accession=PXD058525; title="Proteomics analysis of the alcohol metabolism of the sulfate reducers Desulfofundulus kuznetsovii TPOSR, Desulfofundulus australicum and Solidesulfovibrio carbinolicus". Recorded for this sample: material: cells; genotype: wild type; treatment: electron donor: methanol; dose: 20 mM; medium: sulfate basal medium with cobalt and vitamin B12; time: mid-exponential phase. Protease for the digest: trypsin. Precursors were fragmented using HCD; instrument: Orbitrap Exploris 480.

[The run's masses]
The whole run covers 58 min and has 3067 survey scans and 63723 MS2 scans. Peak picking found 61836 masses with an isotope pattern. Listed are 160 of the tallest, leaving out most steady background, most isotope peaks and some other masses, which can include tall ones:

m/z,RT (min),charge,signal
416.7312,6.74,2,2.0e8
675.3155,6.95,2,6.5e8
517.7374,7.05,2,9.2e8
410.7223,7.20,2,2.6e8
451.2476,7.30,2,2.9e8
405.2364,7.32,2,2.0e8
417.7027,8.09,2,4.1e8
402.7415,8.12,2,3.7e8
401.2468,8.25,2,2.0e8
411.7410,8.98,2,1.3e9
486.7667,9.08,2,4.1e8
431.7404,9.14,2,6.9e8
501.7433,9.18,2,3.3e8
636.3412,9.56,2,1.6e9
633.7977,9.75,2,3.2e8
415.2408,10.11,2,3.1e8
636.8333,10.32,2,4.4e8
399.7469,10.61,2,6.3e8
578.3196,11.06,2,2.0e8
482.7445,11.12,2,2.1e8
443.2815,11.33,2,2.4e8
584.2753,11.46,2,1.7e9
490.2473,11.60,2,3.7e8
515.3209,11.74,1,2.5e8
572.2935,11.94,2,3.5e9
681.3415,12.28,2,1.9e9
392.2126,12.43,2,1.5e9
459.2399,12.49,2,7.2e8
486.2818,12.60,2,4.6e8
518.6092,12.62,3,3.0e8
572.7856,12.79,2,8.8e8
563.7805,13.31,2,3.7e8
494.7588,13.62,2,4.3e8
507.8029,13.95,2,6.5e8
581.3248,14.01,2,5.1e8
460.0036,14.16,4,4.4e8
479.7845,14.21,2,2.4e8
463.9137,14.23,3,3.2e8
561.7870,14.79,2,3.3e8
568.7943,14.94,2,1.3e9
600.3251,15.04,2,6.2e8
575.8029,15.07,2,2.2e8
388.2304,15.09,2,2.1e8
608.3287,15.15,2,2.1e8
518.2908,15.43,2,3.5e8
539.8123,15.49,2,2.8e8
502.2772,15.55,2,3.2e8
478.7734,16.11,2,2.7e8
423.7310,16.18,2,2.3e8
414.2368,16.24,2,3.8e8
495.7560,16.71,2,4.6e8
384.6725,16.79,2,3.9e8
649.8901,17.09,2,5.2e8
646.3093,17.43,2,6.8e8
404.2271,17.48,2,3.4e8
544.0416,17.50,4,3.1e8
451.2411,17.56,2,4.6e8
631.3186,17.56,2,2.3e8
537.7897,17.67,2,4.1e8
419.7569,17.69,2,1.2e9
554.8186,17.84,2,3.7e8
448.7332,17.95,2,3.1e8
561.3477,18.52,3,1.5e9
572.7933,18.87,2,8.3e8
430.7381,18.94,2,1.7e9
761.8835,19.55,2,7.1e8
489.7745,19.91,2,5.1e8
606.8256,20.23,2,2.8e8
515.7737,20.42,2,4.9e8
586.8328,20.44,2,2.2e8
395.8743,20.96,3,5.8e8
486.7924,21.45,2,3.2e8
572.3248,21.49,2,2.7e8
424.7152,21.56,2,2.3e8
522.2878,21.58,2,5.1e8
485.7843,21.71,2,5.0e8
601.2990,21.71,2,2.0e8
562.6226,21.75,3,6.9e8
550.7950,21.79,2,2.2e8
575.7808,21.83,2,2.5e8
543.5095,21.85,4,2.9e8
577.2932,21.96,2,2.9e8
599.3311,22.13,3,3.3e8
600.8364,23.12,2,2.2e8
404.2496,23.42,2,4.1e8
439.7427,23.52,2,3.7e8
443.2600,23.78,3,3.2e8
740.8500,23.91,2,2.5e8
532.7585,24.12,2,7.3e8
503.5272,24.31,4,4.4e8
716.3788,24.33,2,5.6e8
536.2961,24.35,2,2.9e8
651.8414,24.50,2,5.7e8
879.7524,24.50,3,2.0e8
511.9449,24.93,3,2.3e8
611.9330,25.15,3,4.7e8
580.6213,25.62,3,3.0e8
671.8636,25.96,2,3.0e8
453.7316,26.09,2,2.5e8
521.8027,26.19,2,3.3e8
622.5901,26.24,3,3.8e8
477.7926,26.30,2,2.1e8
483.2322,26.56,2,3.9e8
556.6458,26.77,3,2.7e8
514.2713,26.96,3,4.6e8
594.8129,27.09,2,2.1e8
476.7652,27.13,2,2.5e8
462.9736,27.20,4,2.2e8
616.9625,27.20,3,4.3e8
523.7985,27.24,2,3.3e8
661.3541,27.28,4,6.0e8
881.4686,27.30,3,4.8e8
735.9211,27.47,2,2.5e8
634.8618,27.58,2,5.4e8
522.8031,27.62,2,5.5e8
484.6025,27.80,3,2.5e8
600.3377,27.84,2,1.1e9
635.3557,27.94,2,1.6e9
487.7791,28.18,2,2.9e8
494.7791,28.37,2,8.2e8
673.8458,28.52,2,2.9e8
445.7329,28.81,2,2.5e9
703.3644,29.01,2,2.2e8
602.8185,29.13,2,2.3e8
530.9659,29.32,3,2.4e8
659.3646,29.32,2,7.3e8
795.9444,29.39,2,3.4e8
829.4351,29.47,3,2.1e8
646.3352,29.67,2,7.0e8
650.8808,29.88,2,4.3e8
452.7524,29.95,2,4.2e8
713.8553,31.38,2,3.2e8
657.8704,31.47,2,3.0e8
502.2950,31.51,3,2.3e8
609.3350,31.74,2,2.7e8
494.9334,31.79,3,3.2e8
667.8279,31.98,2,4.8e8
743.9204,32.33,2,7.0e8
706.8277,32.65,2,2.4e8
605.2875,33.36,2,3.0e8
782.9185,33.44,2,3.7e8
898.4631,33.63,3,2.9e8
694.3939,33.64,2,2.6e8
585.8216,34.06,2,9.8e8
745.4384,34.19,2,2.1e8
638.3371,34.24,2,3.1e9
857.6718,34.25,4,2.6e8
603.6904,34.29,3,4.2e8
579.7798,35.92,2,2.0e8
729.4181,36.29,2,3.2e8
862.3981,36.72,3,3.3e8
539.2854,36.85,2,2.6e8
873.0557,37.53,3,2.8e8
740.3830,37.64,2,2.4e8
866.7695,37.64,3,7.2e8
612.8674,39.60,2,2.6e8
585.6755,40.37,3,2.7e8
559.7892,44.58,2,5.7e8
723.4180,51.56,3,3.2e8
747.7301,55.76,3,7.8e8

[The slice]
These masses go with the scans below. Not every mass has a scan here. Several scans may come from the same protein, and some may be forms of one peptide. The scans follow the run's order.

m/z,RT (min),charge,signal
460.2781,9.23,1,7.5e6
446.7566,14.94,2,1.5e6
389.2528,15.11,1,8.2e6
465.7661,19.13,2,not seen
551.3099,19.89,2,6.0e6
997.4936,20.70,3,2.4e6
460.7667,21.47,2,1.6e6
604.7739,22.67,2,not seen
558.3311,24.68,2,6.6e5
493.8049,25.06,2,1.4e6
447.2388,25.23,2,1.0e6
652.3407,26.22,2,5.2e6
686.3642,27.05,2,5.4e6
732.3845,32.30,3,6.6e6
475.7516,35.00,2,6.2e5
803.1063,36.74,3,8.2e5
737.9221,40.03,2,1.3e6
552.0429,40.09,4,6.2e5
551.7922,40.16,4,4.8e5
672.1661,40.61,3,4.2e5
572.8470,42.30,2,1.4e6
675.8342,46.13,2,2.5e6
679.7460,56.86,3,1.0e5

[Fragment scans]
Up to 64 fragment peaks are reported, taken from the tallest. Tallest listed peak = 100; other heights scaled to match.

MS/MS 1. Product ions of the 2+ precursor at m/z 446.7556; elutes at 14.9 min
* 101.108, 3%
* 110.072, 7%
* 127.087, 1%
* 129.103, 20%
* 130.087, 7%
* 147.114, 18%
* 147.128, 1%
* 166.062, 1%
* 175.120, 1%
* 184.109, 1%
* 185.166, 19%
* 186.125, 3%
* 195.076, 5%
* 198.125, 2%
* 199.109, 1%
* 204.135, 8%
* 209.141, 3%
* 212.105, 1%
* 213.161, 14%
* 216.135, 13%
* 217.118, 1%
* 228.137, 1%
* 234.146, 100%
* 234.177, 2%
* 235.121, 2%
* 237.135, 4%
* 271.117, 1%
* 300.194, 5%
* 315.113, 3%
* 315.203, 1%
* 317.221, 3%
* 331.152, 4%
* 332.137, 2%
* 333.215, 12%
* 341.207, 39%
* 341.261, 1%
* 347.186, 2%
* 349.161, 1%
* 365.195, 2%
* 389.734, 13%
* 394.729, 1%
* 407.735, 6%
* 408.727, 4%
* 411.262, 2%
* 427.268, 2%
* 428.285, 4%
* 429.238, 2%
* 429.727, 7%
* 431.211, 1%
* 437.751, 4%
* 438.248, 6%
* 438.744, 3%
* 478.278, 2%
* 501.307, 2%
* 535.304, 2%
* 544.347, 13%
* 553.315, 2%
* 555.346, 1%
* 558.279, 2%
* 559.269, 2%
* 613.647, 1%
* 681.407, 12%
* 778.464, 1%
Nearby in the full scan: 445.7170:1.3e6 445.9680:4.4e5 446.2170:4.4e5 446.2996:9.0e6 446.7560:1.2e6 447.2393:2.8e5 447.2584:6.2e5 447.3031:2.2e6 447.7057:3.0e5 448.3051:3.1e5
Fragment annotation: none
Candidate: unassigned

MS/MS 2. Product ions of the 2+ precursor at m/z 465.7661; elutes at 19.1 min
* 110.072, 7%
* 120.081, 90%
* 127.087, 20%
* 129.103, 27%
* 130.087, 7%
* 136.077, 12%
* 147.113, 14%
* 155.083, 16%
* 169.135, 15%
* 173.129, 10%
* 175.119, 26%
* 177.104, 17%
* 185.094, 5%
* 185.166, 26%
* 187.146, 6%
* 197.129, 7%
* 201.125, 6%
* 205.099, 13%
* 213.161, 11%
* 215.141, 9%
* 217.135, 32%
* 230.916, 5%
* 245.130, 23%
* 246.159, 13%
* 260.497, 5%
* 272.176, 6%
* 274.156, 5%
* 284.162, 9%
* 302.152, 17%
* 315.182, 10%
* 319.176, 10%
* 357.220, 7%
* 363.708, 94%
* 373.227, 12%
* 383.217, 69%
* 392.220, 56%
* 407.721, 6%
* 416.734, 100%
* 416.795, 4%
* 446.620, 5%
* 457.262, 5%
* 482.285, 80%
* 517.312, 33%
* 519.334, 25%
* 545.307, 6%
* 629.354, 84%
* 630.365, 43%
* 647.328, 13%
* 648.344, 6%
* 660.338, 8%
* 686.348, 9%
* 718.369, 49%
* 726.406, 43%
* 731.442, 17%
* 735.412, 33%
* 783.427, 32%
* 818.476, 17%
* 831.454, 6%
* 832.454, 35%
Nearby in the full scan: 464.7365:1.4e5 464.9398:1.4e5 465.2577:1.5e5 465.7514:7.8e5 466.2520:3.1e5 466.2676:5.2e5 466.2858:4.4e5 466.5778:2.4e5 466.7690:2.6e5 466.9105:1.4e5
Fragment annotation:
120.081 immonium F
175.119 y1
185.166 a2
213.161 b2
272.176 y2
407.721 y7-NH3++
647.328 y5
718.369 y6
831.454 y7
Candidate: VLANNFPR (leaning)
Probable co-eluting peptide: FGPFVHAR, 2+, precursor 465.75. Ions: b2 205.099, y2 246.159, b3 302.152, y3 383.217, y4 482.285, y5 629.354, y6 726.406, y7 783.427

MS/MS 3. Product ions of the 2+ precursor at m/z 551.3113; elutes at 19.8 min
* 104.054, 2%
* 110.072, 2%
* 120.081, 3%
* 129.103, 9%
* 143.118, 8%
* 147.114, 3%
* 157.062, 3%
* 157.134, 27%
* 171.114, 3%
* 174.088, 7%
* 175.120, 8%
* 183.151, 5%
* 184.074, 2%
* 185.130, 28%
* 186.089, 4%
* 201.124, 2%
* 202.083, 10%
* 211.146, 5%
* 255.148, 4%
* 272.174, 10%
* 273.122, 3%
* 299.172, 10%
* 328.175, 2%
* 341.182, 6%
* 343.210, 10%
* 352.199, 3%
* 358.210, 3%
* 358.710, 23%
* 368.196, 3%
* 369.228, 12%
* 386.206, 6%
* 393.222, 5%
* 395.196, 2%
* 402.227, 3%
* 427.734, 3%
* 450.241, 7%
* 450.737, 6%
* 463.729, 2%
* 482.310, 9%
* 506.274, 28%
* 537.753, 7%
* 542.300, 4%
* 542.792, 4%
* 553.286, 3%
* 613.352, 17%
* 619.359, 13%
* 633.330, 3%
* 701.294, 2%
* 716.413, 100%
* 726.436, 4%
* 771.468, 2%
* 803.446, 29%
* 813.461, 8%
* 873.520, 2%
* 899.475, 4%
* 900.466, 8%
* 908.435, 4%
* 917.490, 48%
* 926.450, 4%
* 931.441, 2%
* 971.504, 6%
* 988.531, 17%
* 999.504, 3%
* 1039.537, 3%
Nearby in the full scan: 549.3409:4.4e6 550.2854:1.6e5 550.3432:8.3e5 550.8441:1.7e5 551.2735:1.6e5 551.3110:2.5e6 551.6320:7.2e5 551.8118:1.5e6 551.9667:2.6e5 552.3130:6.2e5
Fragment annotation:
157.134 a2
174.088 NS-CO internal
175.120 y1
183.151 PI-CO internal
184.074 NS-H2O internal
185.130 b2
186.089 AN internal
202.083 NS internal
211.146 PI internal
255.148 y2-NH3
272.174 y2
273.122 ANS internal
299.172 b3
343.210 y3
358.210 a4
358.710 y6++
368.196 b4-H2O
386.206 b4
393.222 y7-H2O++
402.227 y7++
450.241 y8-H2O++
450.737 y8-NH3++
506.274 y4
542.300 prec-H2O++
542.792 prec-NH3++
619.359 y5
716.413 y6
803.446 y7
899.475 y8-H2O
900.466 y8-NH3
917.490 y8
971.504 y9-NH3
988.531 y9
Candidate: LANSPIYAPR (confident)
Probable co-eluting peptide: GRNPQTNASIMLPPR, 3+, precursor 551.30. Ions: b3 328.175, y3 369.228, y4 482.310, b5 553.286, y5 613.352, y6 726.436, b9 926.450, b10 1039.537

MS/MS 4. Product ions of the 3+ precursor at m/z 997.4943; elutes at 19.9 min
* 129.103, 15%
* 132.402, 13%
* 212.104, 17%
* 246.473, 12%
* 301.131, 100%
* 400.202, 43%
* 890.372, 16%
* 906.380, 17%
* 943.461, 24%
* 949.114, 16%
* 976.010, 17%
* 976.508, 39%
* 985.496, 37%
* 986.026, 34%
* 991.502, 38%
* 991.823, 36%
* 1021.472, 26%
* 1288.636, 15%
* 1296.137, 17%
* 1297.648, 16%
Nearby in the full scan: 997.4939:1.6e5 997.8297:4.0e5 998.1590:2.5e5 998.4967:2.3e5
Fragment annotation: none
Candidate: no reliable match

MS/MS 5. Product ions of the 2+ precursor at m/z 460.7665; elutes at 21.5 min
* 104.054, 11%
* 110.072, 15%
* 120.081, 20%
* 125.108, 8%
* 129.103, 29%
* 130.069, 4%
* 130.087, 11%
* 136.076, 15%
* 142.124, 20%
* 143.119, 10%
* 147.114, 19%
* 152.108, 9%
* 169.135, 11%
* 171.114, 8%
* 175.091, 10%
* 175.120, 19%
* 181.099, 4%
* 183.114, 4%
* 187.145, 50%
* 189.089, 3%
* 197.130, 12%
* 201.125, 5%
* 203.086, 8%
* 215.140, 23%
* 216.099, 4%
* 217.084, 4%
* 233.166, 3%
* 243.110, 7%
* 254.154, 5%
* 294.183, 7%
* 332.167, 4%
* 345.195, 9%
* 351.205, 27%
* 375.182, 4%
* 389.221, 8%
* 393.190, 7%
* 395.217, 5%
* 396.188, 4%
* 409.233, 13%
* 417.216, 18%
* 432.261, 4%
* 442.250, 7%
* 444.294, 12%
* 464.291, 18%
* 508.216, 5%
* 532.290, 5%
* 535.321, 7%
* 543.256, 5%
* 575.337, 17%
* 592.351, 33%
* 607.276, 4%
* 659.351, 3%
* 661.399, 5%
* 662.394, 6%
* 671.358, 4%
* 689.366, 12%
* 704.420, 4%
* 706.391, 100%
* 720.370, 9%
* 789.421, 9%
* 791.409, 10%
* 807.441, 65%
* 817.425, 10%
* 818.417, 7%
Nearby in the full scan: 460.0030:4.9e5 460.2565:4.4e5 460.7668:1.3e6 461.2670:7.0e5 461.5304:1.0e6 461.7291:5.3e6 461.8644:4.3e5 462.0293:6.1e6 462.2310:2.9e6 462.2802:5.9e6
Fragment annotation:
120.081 immonium F
129.103 y1-H2O
130.087 y1-NH3
143.119 LG-CO internal
147.114 y1
171.114 LG internal
187.145 a2
197.130 b2-H2O
215.140 b2
216.099 TN internal
243.110 NGA internal
294.183 y2
351.205 y3
389.221 ALGF internal
395.217 y8-H2O++
464.291 y4
535.321 y5
592.351 y6
689.366 y7-NH3
706.391 y7
789.421 y8-H2O
807.441 y8
Candidate: LTNGALGFK (confident)

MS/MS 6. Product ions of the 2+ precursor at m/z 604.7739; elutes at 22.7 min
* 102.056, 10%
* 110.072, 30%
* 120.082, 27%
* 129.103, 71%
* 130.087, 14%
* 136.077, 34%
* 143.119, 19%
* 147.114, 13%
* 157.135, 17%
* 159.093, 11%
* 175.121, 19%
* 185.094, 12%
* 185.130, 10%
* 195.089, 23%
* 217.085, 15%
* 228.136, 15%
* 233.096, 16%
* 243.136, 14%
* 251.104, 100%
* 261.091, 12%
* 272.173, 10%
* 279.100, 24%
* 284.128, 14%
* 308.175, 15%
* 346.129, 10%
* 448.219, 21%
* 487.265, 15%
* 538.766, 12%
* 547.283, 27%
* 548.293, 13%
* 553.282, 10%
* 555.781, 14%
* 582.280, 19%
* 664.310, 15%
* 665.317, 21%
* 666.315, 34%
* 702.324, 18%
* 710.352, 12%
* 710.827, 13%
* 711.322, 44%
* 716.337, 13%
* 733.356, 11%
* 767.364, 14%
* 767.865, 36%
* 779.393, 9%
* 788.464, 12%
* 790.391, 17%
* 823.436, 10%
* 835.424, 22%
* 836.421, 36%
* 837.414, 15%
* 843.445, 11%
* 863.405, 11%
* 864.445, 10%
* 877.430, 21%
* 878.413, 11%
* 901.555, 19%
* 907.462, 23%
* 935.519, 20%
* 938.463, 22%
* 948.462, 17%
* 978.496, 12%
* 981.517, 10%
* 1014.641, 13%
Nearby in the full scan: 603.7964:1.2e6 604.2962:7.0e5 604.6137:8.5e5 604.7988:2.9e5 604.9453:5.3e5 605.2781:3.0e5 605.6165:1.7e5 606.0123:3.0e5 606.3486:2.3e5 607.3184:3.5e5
Fragment annotation:
102.056 a1
159.093 immonium W
175.121 y1
233.096 a2
261.091 b2
448.219 y4
547.283 y5
716.337 y6-NH3
733.356 y6
790.391 y7
877.430 y8
948.462 y9
Candidate: EMASGWVSEGR (confident)
Probable co-eluting peptide: GHILASATLIGR, 2+, precursor 604.86. Ions: b2 195.089, b3 308.175, y8 788.464, y9 901.555, y10 1014.641

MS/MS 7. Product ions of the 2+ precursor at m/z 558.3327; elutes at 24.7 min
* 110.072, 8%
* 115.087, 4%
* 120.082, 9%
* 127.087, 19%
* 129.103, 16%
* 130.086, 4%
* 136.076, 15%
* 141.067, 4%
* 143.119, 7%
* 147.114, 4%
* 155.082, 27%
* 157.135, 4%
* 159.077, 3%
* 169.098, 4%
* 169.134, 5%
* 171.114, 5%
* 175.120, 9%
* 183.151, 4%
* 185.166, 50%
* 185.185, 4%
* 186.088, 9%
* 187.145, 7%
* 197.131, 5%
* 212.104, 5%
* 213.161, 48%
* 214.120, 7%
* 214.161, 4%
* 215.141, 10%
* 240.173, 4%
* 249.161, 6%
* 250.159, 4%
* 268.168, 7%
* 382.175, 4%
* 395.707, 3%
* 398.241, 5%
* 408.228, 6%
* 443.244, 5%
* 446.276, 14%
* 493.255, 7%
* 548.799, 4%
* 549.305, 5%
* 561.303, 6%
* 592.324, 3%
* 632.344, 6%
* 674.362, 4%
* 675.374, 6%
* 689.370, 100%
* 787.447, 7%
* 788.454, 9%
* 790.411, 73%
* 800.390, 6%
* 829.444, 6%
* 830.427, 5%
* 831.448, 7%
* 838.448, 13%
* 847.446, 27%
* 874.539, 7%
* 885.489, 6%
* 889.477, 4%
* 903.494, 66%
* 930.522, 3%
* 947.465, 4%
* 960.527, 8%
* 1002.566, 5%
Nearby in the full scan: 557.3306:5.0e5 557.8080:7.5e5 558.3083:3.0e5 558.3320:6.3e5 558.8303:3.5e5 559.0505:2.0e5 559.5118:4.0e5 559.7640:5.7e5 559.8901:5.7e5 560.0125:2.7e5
Fragment annotation:
141.067 TG-H2O internal
143.119 GL-CO internal
159.077 TG internal
171.114 GL internal
175.120 y1
185.166 a2
187.145 LT-CO internal
197.131 LT-H2O internal
213.161 b2
214.161 b2 isotope
215.141 LT internal
395.707 y8++
443.244 y9-H2O++
446.276 y4
561.303 y5
632.344 y6
689.370 y7
790.411 y8
885.489 y9-H2O
903.494 y9
1002.566 y10
Candidate: LVLTGADTGLR (fairly confident)
Probable co-eluting peptide: GPLGTPVGGGFR, 2+, precursor 557.81. Ions: b2 155.082, b3 268.168, y5 493.255, y6 592.324, y9 847.446, y10 960.527

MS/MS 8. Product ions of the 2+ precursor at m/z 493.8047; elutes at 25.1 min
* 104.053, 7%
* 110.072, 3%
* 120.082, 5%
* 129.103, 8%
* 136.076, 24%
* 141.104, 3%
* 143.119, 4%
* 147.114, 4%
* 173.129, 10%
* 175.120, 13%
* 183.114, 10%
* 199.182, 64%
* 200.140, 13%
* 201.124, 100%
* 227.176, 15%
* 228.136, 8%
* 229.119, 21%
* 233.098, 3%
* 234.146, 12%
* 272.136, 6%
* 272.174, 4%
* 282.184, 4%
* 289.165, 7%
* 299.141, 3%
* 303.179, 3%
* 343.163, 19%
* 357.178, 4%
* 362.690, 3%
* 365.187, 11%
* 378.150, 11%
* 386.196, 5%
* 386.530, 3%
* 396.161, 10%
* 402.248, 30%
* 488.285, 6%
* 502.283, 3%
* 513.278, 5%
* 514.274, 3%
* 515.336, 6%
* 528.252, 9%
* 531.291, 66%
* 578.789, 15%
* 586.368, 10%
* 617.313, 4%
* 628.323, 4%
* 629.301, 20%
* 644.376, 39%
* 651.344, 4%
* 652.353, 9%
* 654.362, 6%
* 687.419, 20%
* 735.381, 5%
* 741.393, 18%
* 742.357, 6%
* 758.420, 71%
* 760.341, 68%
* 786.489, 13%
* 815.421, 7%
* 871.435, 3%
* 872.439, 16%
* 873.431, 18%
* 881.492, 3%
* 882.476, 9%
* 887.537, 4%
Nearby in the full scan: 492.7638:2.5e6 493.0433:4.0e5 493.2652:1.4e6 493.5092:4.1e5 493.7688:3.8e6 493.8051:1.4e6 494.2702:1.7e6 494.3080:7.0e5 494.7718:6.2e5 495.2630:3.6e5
Fragment annotation:
173.129 a2
175.120 y1
183.114 b2-H2O
201.124 b2
228.136 VAG internal
282.184 b3-H2O
303.179 y3
402.248 y4
515.336 y5
586.368 y6
687.419 y7
786.489 y8
887.537 y9
Candidate: VTVTALVAGR (confident)
Probable co-eluting peptide: DLNIEINR, 2+, precursor 493.77. Ions: b2 229.119, y2 289.165, b3 343.163, y4 531.291, y5 644.376, y6 758.420

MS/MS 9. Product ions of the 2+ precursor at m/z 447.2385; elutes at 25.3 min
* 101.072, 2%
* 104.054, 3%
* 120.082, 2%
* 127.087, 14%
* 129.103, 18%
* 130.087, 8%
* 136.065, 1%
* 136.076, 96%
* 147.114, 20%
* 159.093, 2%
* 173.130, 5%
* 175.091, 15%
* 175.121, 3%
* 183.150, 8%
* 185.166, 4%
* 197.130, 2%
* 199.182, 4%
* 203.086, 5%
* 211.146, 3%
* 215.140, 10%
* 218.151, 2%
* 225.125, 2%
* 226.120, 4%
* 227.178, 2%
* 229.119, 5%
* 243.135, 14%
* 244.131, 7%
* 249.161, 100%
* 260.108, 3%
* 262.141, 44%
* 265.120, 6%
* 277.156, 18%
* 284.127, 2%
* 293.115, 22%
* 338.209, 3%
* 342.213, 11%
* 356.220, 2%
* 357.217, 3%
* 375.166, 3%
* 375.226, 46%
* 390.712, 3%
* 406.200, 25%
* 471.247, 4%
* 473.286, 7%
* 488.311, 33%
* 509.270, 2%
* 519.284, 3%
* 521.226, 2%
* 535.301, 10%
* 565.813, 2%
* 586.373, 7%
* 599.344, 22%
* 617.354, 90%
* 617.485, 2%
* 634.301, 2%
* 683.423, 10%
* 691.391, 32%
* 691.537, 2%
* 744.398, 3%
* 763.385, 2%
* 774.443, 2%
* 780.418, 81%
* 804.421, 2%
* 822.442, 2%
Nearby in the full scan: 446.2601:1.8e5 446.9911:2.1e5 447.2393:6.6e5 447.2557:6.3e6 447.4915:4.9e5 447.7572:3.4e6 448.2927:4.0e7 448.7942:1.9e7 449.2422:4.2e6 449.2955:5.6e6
Fragment annotation:
104.054 immonium M
120.082 immonium F
175.091 a2
175.121 y1
203.086 b2
260.108 b3
535.301 y4
691.391 y6
822.442 y7
Candidate: AMGVNVFR (fairly confident)
Probable co-eluting peptide: LYEILDK, 2+, precursor 447.26. Ions: y1 147.114, y2 262.141, b2 277.156, y3 375.226, b3 406.200, y4 488.311, b4 519.284, y5 617.354, y6 780.418

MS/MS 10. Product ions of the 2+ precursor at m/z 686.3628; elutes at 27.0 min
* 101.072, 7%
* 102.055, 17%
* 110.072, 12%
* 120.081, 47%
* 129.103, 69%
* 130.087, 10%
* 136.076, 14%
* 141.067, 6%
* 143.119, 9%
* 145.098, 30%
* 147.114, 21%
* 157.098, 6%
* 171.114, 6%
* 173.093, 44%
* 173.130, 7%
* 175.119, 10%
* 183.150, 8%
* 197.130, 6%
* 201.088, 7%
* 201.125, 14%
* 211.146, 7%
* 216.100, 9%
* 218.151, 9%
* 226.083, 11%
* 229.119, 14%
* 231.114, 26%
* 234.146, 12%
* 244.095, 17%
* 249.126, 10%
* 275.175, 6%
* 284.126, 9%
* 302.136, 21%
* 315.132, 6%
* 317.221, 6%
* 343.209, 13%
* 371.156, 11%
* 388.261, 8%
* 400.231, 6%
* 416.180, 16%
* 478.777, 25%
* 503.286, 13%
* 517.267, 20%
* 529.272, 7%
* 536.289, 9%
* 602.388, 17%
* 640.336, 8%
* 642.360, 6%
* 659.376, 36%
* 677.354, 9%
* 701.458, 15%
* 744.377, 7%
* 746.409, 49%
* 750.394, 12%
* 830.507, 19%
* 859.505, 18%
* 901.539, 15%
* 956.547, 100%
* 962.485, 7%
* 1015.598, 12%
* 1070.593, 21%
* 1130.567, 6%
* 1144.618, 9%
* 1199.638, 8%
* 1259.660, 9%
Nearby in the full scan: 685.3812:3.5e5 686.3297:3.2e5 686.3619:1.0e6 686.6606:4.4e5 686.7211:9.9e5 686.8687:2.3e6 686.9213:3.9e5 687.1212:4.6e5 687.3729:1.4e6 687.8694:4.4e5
Fragment annotation:
102.055 immonium E
129.103 y1-H2O
130.087 y1-NH3
143.119 VA-CO internal
145.098 a2
147.114 y1
157.098 GV internal
171.114 VA internal
173.093 b2
183.150 PL-CO internal
201.088 AE internal
201.125 y2-NH3
211.146 PL internal
216.100 EN-CO internal
218.151 y2
226.083 EN-H2O internal
244.095 EN internal
284.126 b3-H2O
302.136 b3
315.132 AEN internal
317.221 y3
416.180 b4
478.777 y10++
503.286 y5
659.376 y7
677.354 prec-H2O++
746.409 y8
956.547 y10
1070.593 y11
1199.638 y12
Candidate: TAENPLSGVADVAK (confident)

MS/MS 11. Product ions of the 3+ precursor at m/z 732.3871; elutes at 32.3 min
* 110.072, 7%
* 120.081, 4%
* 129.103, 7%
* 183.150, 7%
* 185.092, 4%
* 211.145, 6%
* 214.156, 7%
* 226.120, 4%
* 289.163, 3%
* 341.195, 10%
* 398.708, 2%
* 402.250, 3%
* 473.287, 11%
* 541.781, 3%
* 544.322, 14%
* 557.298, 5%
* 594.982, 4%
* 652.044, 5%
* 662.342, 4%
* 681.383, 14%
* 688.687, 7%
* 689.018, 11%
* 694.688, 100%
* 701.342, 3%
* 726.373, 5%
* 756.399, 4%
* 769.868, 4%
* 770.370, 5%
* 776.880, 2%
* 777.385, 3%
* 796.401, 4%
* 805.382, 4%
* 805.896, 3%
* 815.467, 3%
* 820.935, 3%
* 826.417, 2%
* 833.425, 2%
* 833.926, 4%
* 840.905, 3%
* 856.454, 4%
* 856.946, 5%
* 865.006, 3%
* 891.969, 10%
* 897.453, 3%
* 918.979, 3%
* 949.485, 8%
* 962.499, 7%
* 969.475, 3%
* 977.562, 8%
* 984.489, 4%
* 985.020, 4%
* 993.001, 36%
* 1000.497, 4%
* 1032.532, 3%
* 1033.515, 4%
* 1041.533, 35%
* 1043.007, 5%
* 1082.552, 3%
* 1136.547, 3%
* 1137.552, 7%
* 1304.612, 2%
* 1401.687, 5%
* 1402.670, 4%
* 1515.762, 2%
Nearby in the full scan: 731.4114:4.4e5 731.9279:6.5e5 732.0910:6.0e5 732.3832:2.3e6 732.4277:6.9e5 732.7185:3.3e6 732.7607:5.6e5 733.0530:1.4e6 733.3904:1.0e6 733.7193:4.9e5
Fragment annotation:
110.072 immonium H
120.081 immonium F
183.150 a2
185.092 PS internal
211.145 b2
289.163 y3
341.195 y7++
398.708 y8++
402.250 y4
473.287 y5
541.781 b10++
544.322 y6
557.298 y11++
681.383 y7
694.688 y20+++
726.373 prec-H2O+++
796.401 y8
820.935 y15++
826.417 b15++
856.454 y16++
891.969 y17++
897.453 b17++
949.485 y18++
984.489 y19-NH3++
993.001 y19++
1000.497 y10
1032.532 y20-H2O++
1041.533 y20++
1082.552 b10
Candidate: IPSDAAERLELGFDHAALGGR (confident)

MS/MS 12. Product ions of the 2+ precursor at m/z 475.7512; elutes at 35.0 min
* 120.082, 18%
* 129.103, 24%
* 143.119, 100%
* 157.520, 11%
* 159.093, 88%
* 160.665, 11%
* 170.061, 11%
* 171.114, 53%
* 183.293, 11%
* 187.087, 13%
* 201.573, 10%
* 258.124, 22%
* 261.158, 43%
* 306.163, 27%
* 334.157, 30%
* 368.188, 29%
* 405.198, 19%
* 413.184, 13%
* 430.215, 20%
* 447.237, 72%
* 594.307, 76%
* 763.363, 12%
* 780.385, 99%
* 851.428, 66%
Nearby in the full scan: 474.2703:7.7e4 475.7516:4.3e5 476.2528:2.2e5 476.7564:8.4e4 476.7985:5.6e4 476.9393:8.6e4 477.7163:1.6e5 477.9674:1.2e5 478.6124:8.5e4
Fragment annotation:
120.082 immonium F
129.103 y1-H2O
143.119 a2
159.093 immonium W
171.114 b2
258.124 AW internal
261.158 y2
306.163 WF-CO internal
334.157 WF internal
405.198 AWF internal
430.215 y3-NH3
447.237 y3
594.307 y4
763.363 y5-NH3
780.385 y5
851.428 y6
Candidate: VAWFWNK (confident)

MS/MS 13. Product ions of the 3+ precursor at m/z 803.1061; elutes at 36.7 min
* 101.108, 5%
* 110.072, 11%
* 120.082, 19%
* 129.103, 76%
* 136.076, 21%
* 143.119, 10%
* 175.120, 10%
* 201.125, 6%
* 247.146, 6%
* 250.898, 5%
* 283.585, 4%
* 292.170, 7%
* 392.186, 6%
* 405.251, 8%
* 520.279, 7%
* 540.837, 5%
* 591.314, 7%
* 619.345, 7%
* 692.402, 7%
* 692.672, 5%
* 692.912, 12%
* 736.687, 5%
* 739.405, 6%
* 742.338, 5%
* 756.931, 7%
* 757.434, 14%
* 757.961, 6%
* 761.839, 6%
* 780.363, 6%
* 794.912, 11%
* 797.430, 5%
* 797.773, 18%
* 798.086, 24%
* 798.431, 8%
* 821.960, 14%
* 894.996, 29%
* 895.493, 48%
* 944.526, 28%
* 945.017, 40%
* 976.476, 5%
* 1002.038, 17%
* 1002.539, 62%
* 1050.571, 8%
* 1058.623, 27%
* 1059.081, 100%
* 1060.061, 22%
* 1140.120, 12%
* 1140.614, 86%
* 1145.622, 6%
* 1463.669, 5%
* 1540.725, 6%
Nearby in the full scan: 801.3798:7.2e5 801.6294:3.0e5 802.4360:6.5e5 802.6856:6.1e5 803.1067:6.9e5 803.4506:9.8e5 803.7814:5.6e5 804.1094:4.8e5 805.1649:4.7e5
Fragment annotation:
101.108 a1
120.082 immonium F
136.076 immonium Y
175.120 y1
292.170 b2
392.186 YLD internal
405.251 b3
520.279 b4
619.345 b5
692.402 y13++
756.931 y14++
797.430 prec-NH3+++
821.960 b14-NH3++
894.996 y16++
895.493 y16++ isotope
944.526 y9
1002.038 y18++
1140.120 y20++
Candidate: KYLDVFEEVLARPVSQSTAVR (fairly confident)

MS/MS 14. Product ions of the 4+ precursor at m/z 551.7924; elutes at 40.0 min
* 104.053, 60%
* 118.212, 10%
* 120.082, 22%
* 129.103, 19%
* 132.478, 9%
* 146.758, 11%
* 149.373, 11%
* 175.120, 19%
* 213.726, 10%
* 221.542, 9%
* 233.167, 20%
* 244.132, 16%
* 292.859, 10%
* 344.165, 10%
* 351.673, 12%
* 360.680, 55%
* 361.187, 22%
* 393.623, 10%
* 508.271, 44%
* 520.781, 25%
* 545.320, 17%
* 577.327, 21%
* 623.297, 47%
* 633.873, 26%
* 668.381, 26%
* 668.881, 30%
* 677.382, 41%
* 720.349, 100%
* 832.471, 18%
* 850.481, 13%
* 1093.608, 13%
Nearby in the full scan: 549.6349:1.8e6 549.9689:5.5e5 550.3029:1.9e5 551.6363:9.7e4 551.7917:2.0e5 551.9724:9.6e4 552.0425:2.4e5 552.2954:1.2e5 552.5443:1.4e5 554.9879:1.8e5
Fragment annotation:
104.053 immonium M
120.082 immonium F
175.120 y1
233.167 a2
244.132 b4-NH3++
351.673 y5-H2O++
360.680 y5++
508.271 y3
520.781 b9++
577.327 b10++
623.297 y4
633.873 b11++
668.381 b12-H2O++
668.881 b12-NH3++
677.382 b12++
720.349 y5
Candidate: LFDKPPRADLLSMPDFWR (fairly confident)

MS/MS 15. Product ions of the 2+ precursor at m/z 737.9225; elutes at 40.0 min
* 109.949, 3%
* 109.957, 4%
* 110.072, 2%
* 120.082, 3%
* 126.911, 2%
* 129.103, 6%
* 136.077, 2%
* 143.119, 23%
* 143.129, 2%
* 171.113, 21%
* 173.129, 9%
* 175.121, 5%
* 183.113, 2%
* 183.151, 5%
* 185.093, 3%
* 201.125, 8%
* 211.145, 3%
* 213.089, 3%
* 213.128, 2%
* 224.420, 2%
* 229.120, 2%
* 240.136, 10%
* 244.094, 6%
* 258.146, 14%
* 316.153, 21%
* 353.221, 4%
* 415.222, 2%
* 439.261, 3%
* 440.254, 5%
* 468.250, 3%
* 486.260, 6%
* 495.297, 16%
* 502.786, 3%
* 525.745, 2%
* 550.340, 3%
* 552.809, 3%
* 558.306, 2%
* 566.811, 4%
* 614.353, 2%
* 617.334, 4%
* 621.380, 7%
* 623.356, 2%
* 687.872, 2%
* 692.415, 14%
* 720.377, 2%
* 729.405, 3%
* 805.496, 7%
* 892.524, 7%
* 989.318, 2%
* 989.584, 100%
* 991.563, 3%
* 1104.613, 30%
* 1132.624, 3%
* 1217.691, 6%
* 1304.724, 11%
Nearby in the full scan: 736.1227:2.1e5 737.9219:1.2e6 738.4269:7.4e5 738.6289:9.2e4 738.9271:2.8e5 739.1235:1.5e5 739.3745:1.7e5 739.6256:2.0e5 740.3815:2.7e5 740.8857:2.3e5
Fragment annotation:
136.077 immonium Y
143.119 a2
171.113 b2
173.129 SL-CO internal
175.121 y1
183.113 SL-H2O internal
185.093 PS internal
201.125 SL internal
213.089 DP internal
229.120 LD internal
240.136 b3-H2O
258.146 b3
316.153 SLD internal
353.221 b4-H2O
415.222 VSLD internal
440.254 PSLAA internal
468.250 b5-H2O
486.260 b5
495.297 y9++
550.340 y4
552.809 y10++
621.380 y5
692.415 y6
729.405 prec-NH3++
805.496 y7
892.524 y8
989.584 y9
1104.613 y10
1217.691 y11
1304.724 y12
Candidate: AVSLDPSLAAYVLR (confident)

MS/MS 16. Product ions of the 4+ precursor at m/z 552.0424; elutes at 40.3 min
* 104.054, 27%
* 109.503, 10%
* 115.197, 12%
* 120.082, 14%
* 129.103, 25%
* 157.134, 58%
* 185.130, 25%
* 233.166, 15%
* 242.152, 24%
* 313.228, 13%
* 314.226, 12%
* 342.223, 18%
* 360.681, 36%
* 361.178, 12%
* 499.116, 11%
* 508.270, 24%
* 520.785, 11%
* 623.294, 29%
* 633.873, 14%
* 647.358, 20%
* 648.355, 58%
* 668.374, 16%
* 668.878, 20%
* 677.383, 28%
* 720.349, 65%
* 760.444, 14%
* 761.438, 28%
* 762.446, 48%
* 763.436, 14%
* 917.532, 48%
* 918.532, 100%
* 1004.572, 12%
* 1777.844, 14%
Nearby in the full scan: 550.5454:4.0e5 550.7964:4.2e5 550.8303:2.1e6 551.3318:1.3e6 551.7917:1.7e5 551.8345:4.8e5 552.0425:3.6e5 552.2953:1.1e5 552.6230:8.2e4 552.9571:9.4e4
Fragment annotation:
104.054 immonium M
120.082 immonium F
233.166 a2
360.681 y5++
508.270 y3
520.785 b9++
623.294 y4
633.873 b11++
668.374 b12-H2O++
668.878 b12-NH3++
677.383 b12++
720.349 y5
Candidate: LFDKPPRADLLSMPDFWR with an M+1 precursor (fairly confident)

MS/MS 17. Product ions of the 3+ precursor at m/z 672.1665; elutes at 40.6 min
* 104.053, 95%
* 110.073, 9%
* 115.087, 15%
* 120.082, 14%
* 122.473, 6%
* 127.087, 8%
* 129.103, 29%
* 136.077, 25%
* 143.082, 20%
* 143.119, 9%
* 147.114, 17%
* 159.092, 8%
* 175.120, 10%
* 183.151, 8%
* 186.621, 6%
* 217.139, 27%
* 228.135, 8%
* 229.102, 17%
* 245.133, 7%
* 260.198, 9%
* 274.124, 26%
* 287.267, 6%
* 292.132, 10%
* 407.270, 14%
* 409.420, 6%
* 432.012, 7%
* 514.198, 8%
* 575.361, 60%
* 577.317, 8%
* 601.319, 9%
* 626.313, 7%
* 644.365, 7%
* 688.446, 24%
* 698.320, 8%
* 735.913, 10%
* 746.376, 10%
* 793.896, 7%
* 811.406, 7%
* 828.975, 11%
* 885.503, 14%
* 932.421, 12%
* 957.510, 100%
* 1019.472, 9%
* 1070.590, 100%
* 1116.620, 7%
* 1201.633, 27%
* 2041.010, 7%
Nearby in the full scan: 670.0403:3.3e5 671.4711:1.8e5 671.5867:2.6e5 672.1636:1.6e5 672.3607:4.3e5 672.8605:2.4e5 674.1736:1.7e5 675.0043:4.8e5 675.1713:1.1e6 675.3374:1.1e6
Fragment annotation: none
Candidate: no confident match

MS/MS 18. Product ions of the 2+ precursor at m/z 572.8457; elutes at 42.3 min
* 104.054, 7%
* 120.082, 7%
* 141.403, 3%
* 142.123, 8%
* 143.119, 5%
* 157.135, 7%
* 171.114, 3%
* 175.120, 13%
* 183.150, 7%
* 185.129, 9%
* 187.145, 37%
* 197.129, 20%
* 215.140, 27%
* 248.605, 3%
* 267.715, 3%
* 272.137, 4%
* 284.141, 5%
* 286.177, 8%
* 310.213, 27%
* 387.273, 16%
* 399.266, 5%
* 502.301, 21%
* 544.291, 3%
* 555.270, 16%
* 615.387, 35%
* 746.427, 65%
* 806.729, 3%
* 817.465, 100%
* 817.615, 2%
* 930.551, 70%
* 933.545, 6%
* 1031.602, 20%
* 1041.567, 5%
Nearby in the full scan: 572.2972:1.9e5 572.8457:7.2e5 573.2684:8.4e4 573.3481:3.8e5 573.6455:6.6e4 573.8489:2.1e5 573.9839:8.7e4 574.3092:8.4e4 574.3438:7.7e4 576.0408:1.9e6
Fragment annotation:
104.054 immonium M
157.135 LA-CO internal
175.120 y1
185.129 LA internal
187.145 a2
197.129 b2-H2O
215.140 b2
286.177 TLA internal
310.213 b3-H2O
387.273 y3
399.266 b4
502.301 y4
615.387 y5
746.427 y6
817.465 y7
930.551 y8
1031.602 y9
Candidate: LTLAMLDLVR (confident)

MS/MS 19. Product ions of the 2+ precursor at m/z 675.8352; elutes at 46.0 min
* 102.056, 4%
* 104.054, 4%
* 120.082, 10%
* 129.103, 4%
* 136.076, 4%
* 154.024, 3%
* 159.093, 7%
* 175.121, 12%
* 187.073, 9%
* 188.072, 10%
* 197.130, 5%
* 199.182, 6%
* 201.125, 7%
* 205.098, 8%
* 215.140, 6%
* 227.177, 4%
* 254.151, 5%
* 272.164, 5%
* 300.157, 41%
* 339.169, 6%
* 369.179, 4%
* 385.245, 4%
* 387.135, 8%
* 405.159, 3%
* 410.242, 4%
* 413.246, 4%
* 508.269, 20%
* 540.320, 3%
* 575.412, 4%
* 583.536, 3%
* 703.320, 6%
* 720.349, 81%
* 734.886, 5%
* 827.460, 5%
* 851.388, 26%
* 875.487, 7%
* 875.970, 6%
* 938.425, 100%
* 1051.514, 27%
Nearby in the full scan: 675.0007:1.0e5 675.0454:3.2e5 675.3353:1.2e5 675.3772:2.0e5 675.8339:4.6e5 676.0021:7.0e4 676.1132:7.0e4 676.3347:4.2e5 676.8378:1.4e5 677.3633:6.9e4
Relative to scan 14, the neutral mass is about 853.48 Da lighter. Shared peaks include that scan's y1, y3 and y5.
Fragment annotation:
104.054 immonium M
120.082 immonium F
159.093 immonium W
175.121 y1
187.073 b2
199.182 LL-CO internal
201.125 LS internal
227.177 LL internal
272.164 a3
300.157 b3
385.245 a4
413.246 b4
508.269 y3
703.320 y5-NH3
720.349 y5
851.388 y6
938.425 y7
1051.514 y8
Candidate: ADLLSMPDFWR (confident)

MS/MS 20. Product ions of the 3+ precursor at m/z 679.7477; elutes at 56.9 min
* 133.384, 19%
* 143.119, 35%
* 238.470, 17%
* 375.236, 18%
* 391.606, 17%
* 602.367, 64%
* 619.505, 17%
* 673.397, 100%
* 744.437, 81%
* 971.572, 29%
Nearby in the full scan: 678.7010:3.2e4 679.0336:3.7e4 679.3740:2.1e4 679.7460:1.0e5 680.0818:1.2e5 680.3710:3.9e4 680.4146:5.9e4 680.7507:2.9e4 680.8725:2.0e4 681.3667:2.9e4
Fragment annotation:
143.119 a2
375.236 y3
602.367 y6
673.397 y7
744.437 y8
971.572 y10
Candidate: AVGLIGLTEIVNLAAGAVLSR (fairly confident)

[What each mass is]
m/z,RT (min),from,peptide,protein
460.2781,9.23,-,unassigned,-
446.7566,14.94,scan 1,unassigned,-
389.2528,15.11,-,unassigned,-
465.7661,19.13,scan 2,VLANNFPR (uncertain),"Branched-chain amino acid ABC transporter permease (A0A4P6I4L8), if the peptide is right"
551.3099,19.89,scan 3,LANSPIYAPR,Phosphohydrolase (A0A4P6HR82)
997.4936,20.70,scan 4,unassigned,-
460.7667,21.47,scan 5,LTNGALGFK,Branched-chain amino acid ABC transporter permease (A0A4P6I4L8)
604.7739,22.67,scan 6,EMASGWVSEGR,Glycosyl transferase (A0A4P6HPB0)
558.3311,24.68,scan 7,LVLTGADTGLR,Glycosyl transferase (A0A4P6HPB0)
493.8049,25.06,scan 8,VTVTALVAGR,Glycosyl transferase (A0A4P6HPB0)
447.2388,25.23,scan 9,AMGVNVFR,Branched-chain amino acid ABC transporter permease (A0A4P6I4L8)
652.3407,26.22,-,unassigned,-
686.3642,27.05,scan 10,TAENPLSGVADVAK,Phosphohydrolase (A0A4P6HR82)
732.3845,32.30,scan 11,IPSDAAERLELGFDHAALGGR,Phosphohydrolase (A0A4P6HR82)
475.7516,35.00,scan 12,VAWFWNK,Glycosyl transferase (A0A4P6HPB0)
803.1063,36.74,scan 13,KYLDVFEEVLARPVSQSTAVR,Glycosyl transferase (A0A4P6HPB0)
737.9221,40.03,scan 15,AVSLDPSLAAYVLR,Phosphohydrolase (A0A4P6HR82)
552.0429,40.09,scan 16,LFDKPPRADLLSMPDFWR with an M+1 precursor,Phosphohydrolase (A0A4P6HR82)
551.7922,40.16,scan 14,LFDKPPRADLLSMPDFWR,Phosphohydrolase (A0A4P6HR82)
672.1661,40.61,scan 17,unassigned,-
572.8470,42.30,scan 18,LTLAMLDLVR,Glycosyl transferase (A0A4P6HPB0)
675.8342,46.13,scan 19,ADLLSMPDFWR,Phosphohydrolase (A0A4P6HR82)
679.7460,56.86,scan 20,AVGLIGLTEIVNLAAGAVLSR,Phosphohydrolase (A0A4P6HR82)

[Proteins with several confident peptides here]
- Scans 3, 10, 11, 14, 15, 16, 19 and 20: 7 peptides of Phosphohydrolase (C3Y92_19725, A0A4P6HR82, Solidesulfovibrio carbinolicus). These scans cover residues 70-107, 116-154 and 212-232 of its 323 residues.
- Scans 5 and 9: 2 peptides of Branched-chain amino acid ABC transporter permease (C3Y92_17490, A0A4P6I4L8, Solidesulfovibrio carbinolicus). These scans cover residues 155-163 and 209-216 of its 345 residues. Scan 2 may belong here too.
- Scans 6, 7, 8, 12, 13 and 18: 6 peptides of Glycosyl transferase (C3Y92_12090, A0A4P6HPB0, Solidesulfovibrio carbinolicus). These scans cover residues 266-275, 304-314, 329-335, 583-593, 717-737 and 777-786 of its 863 residues.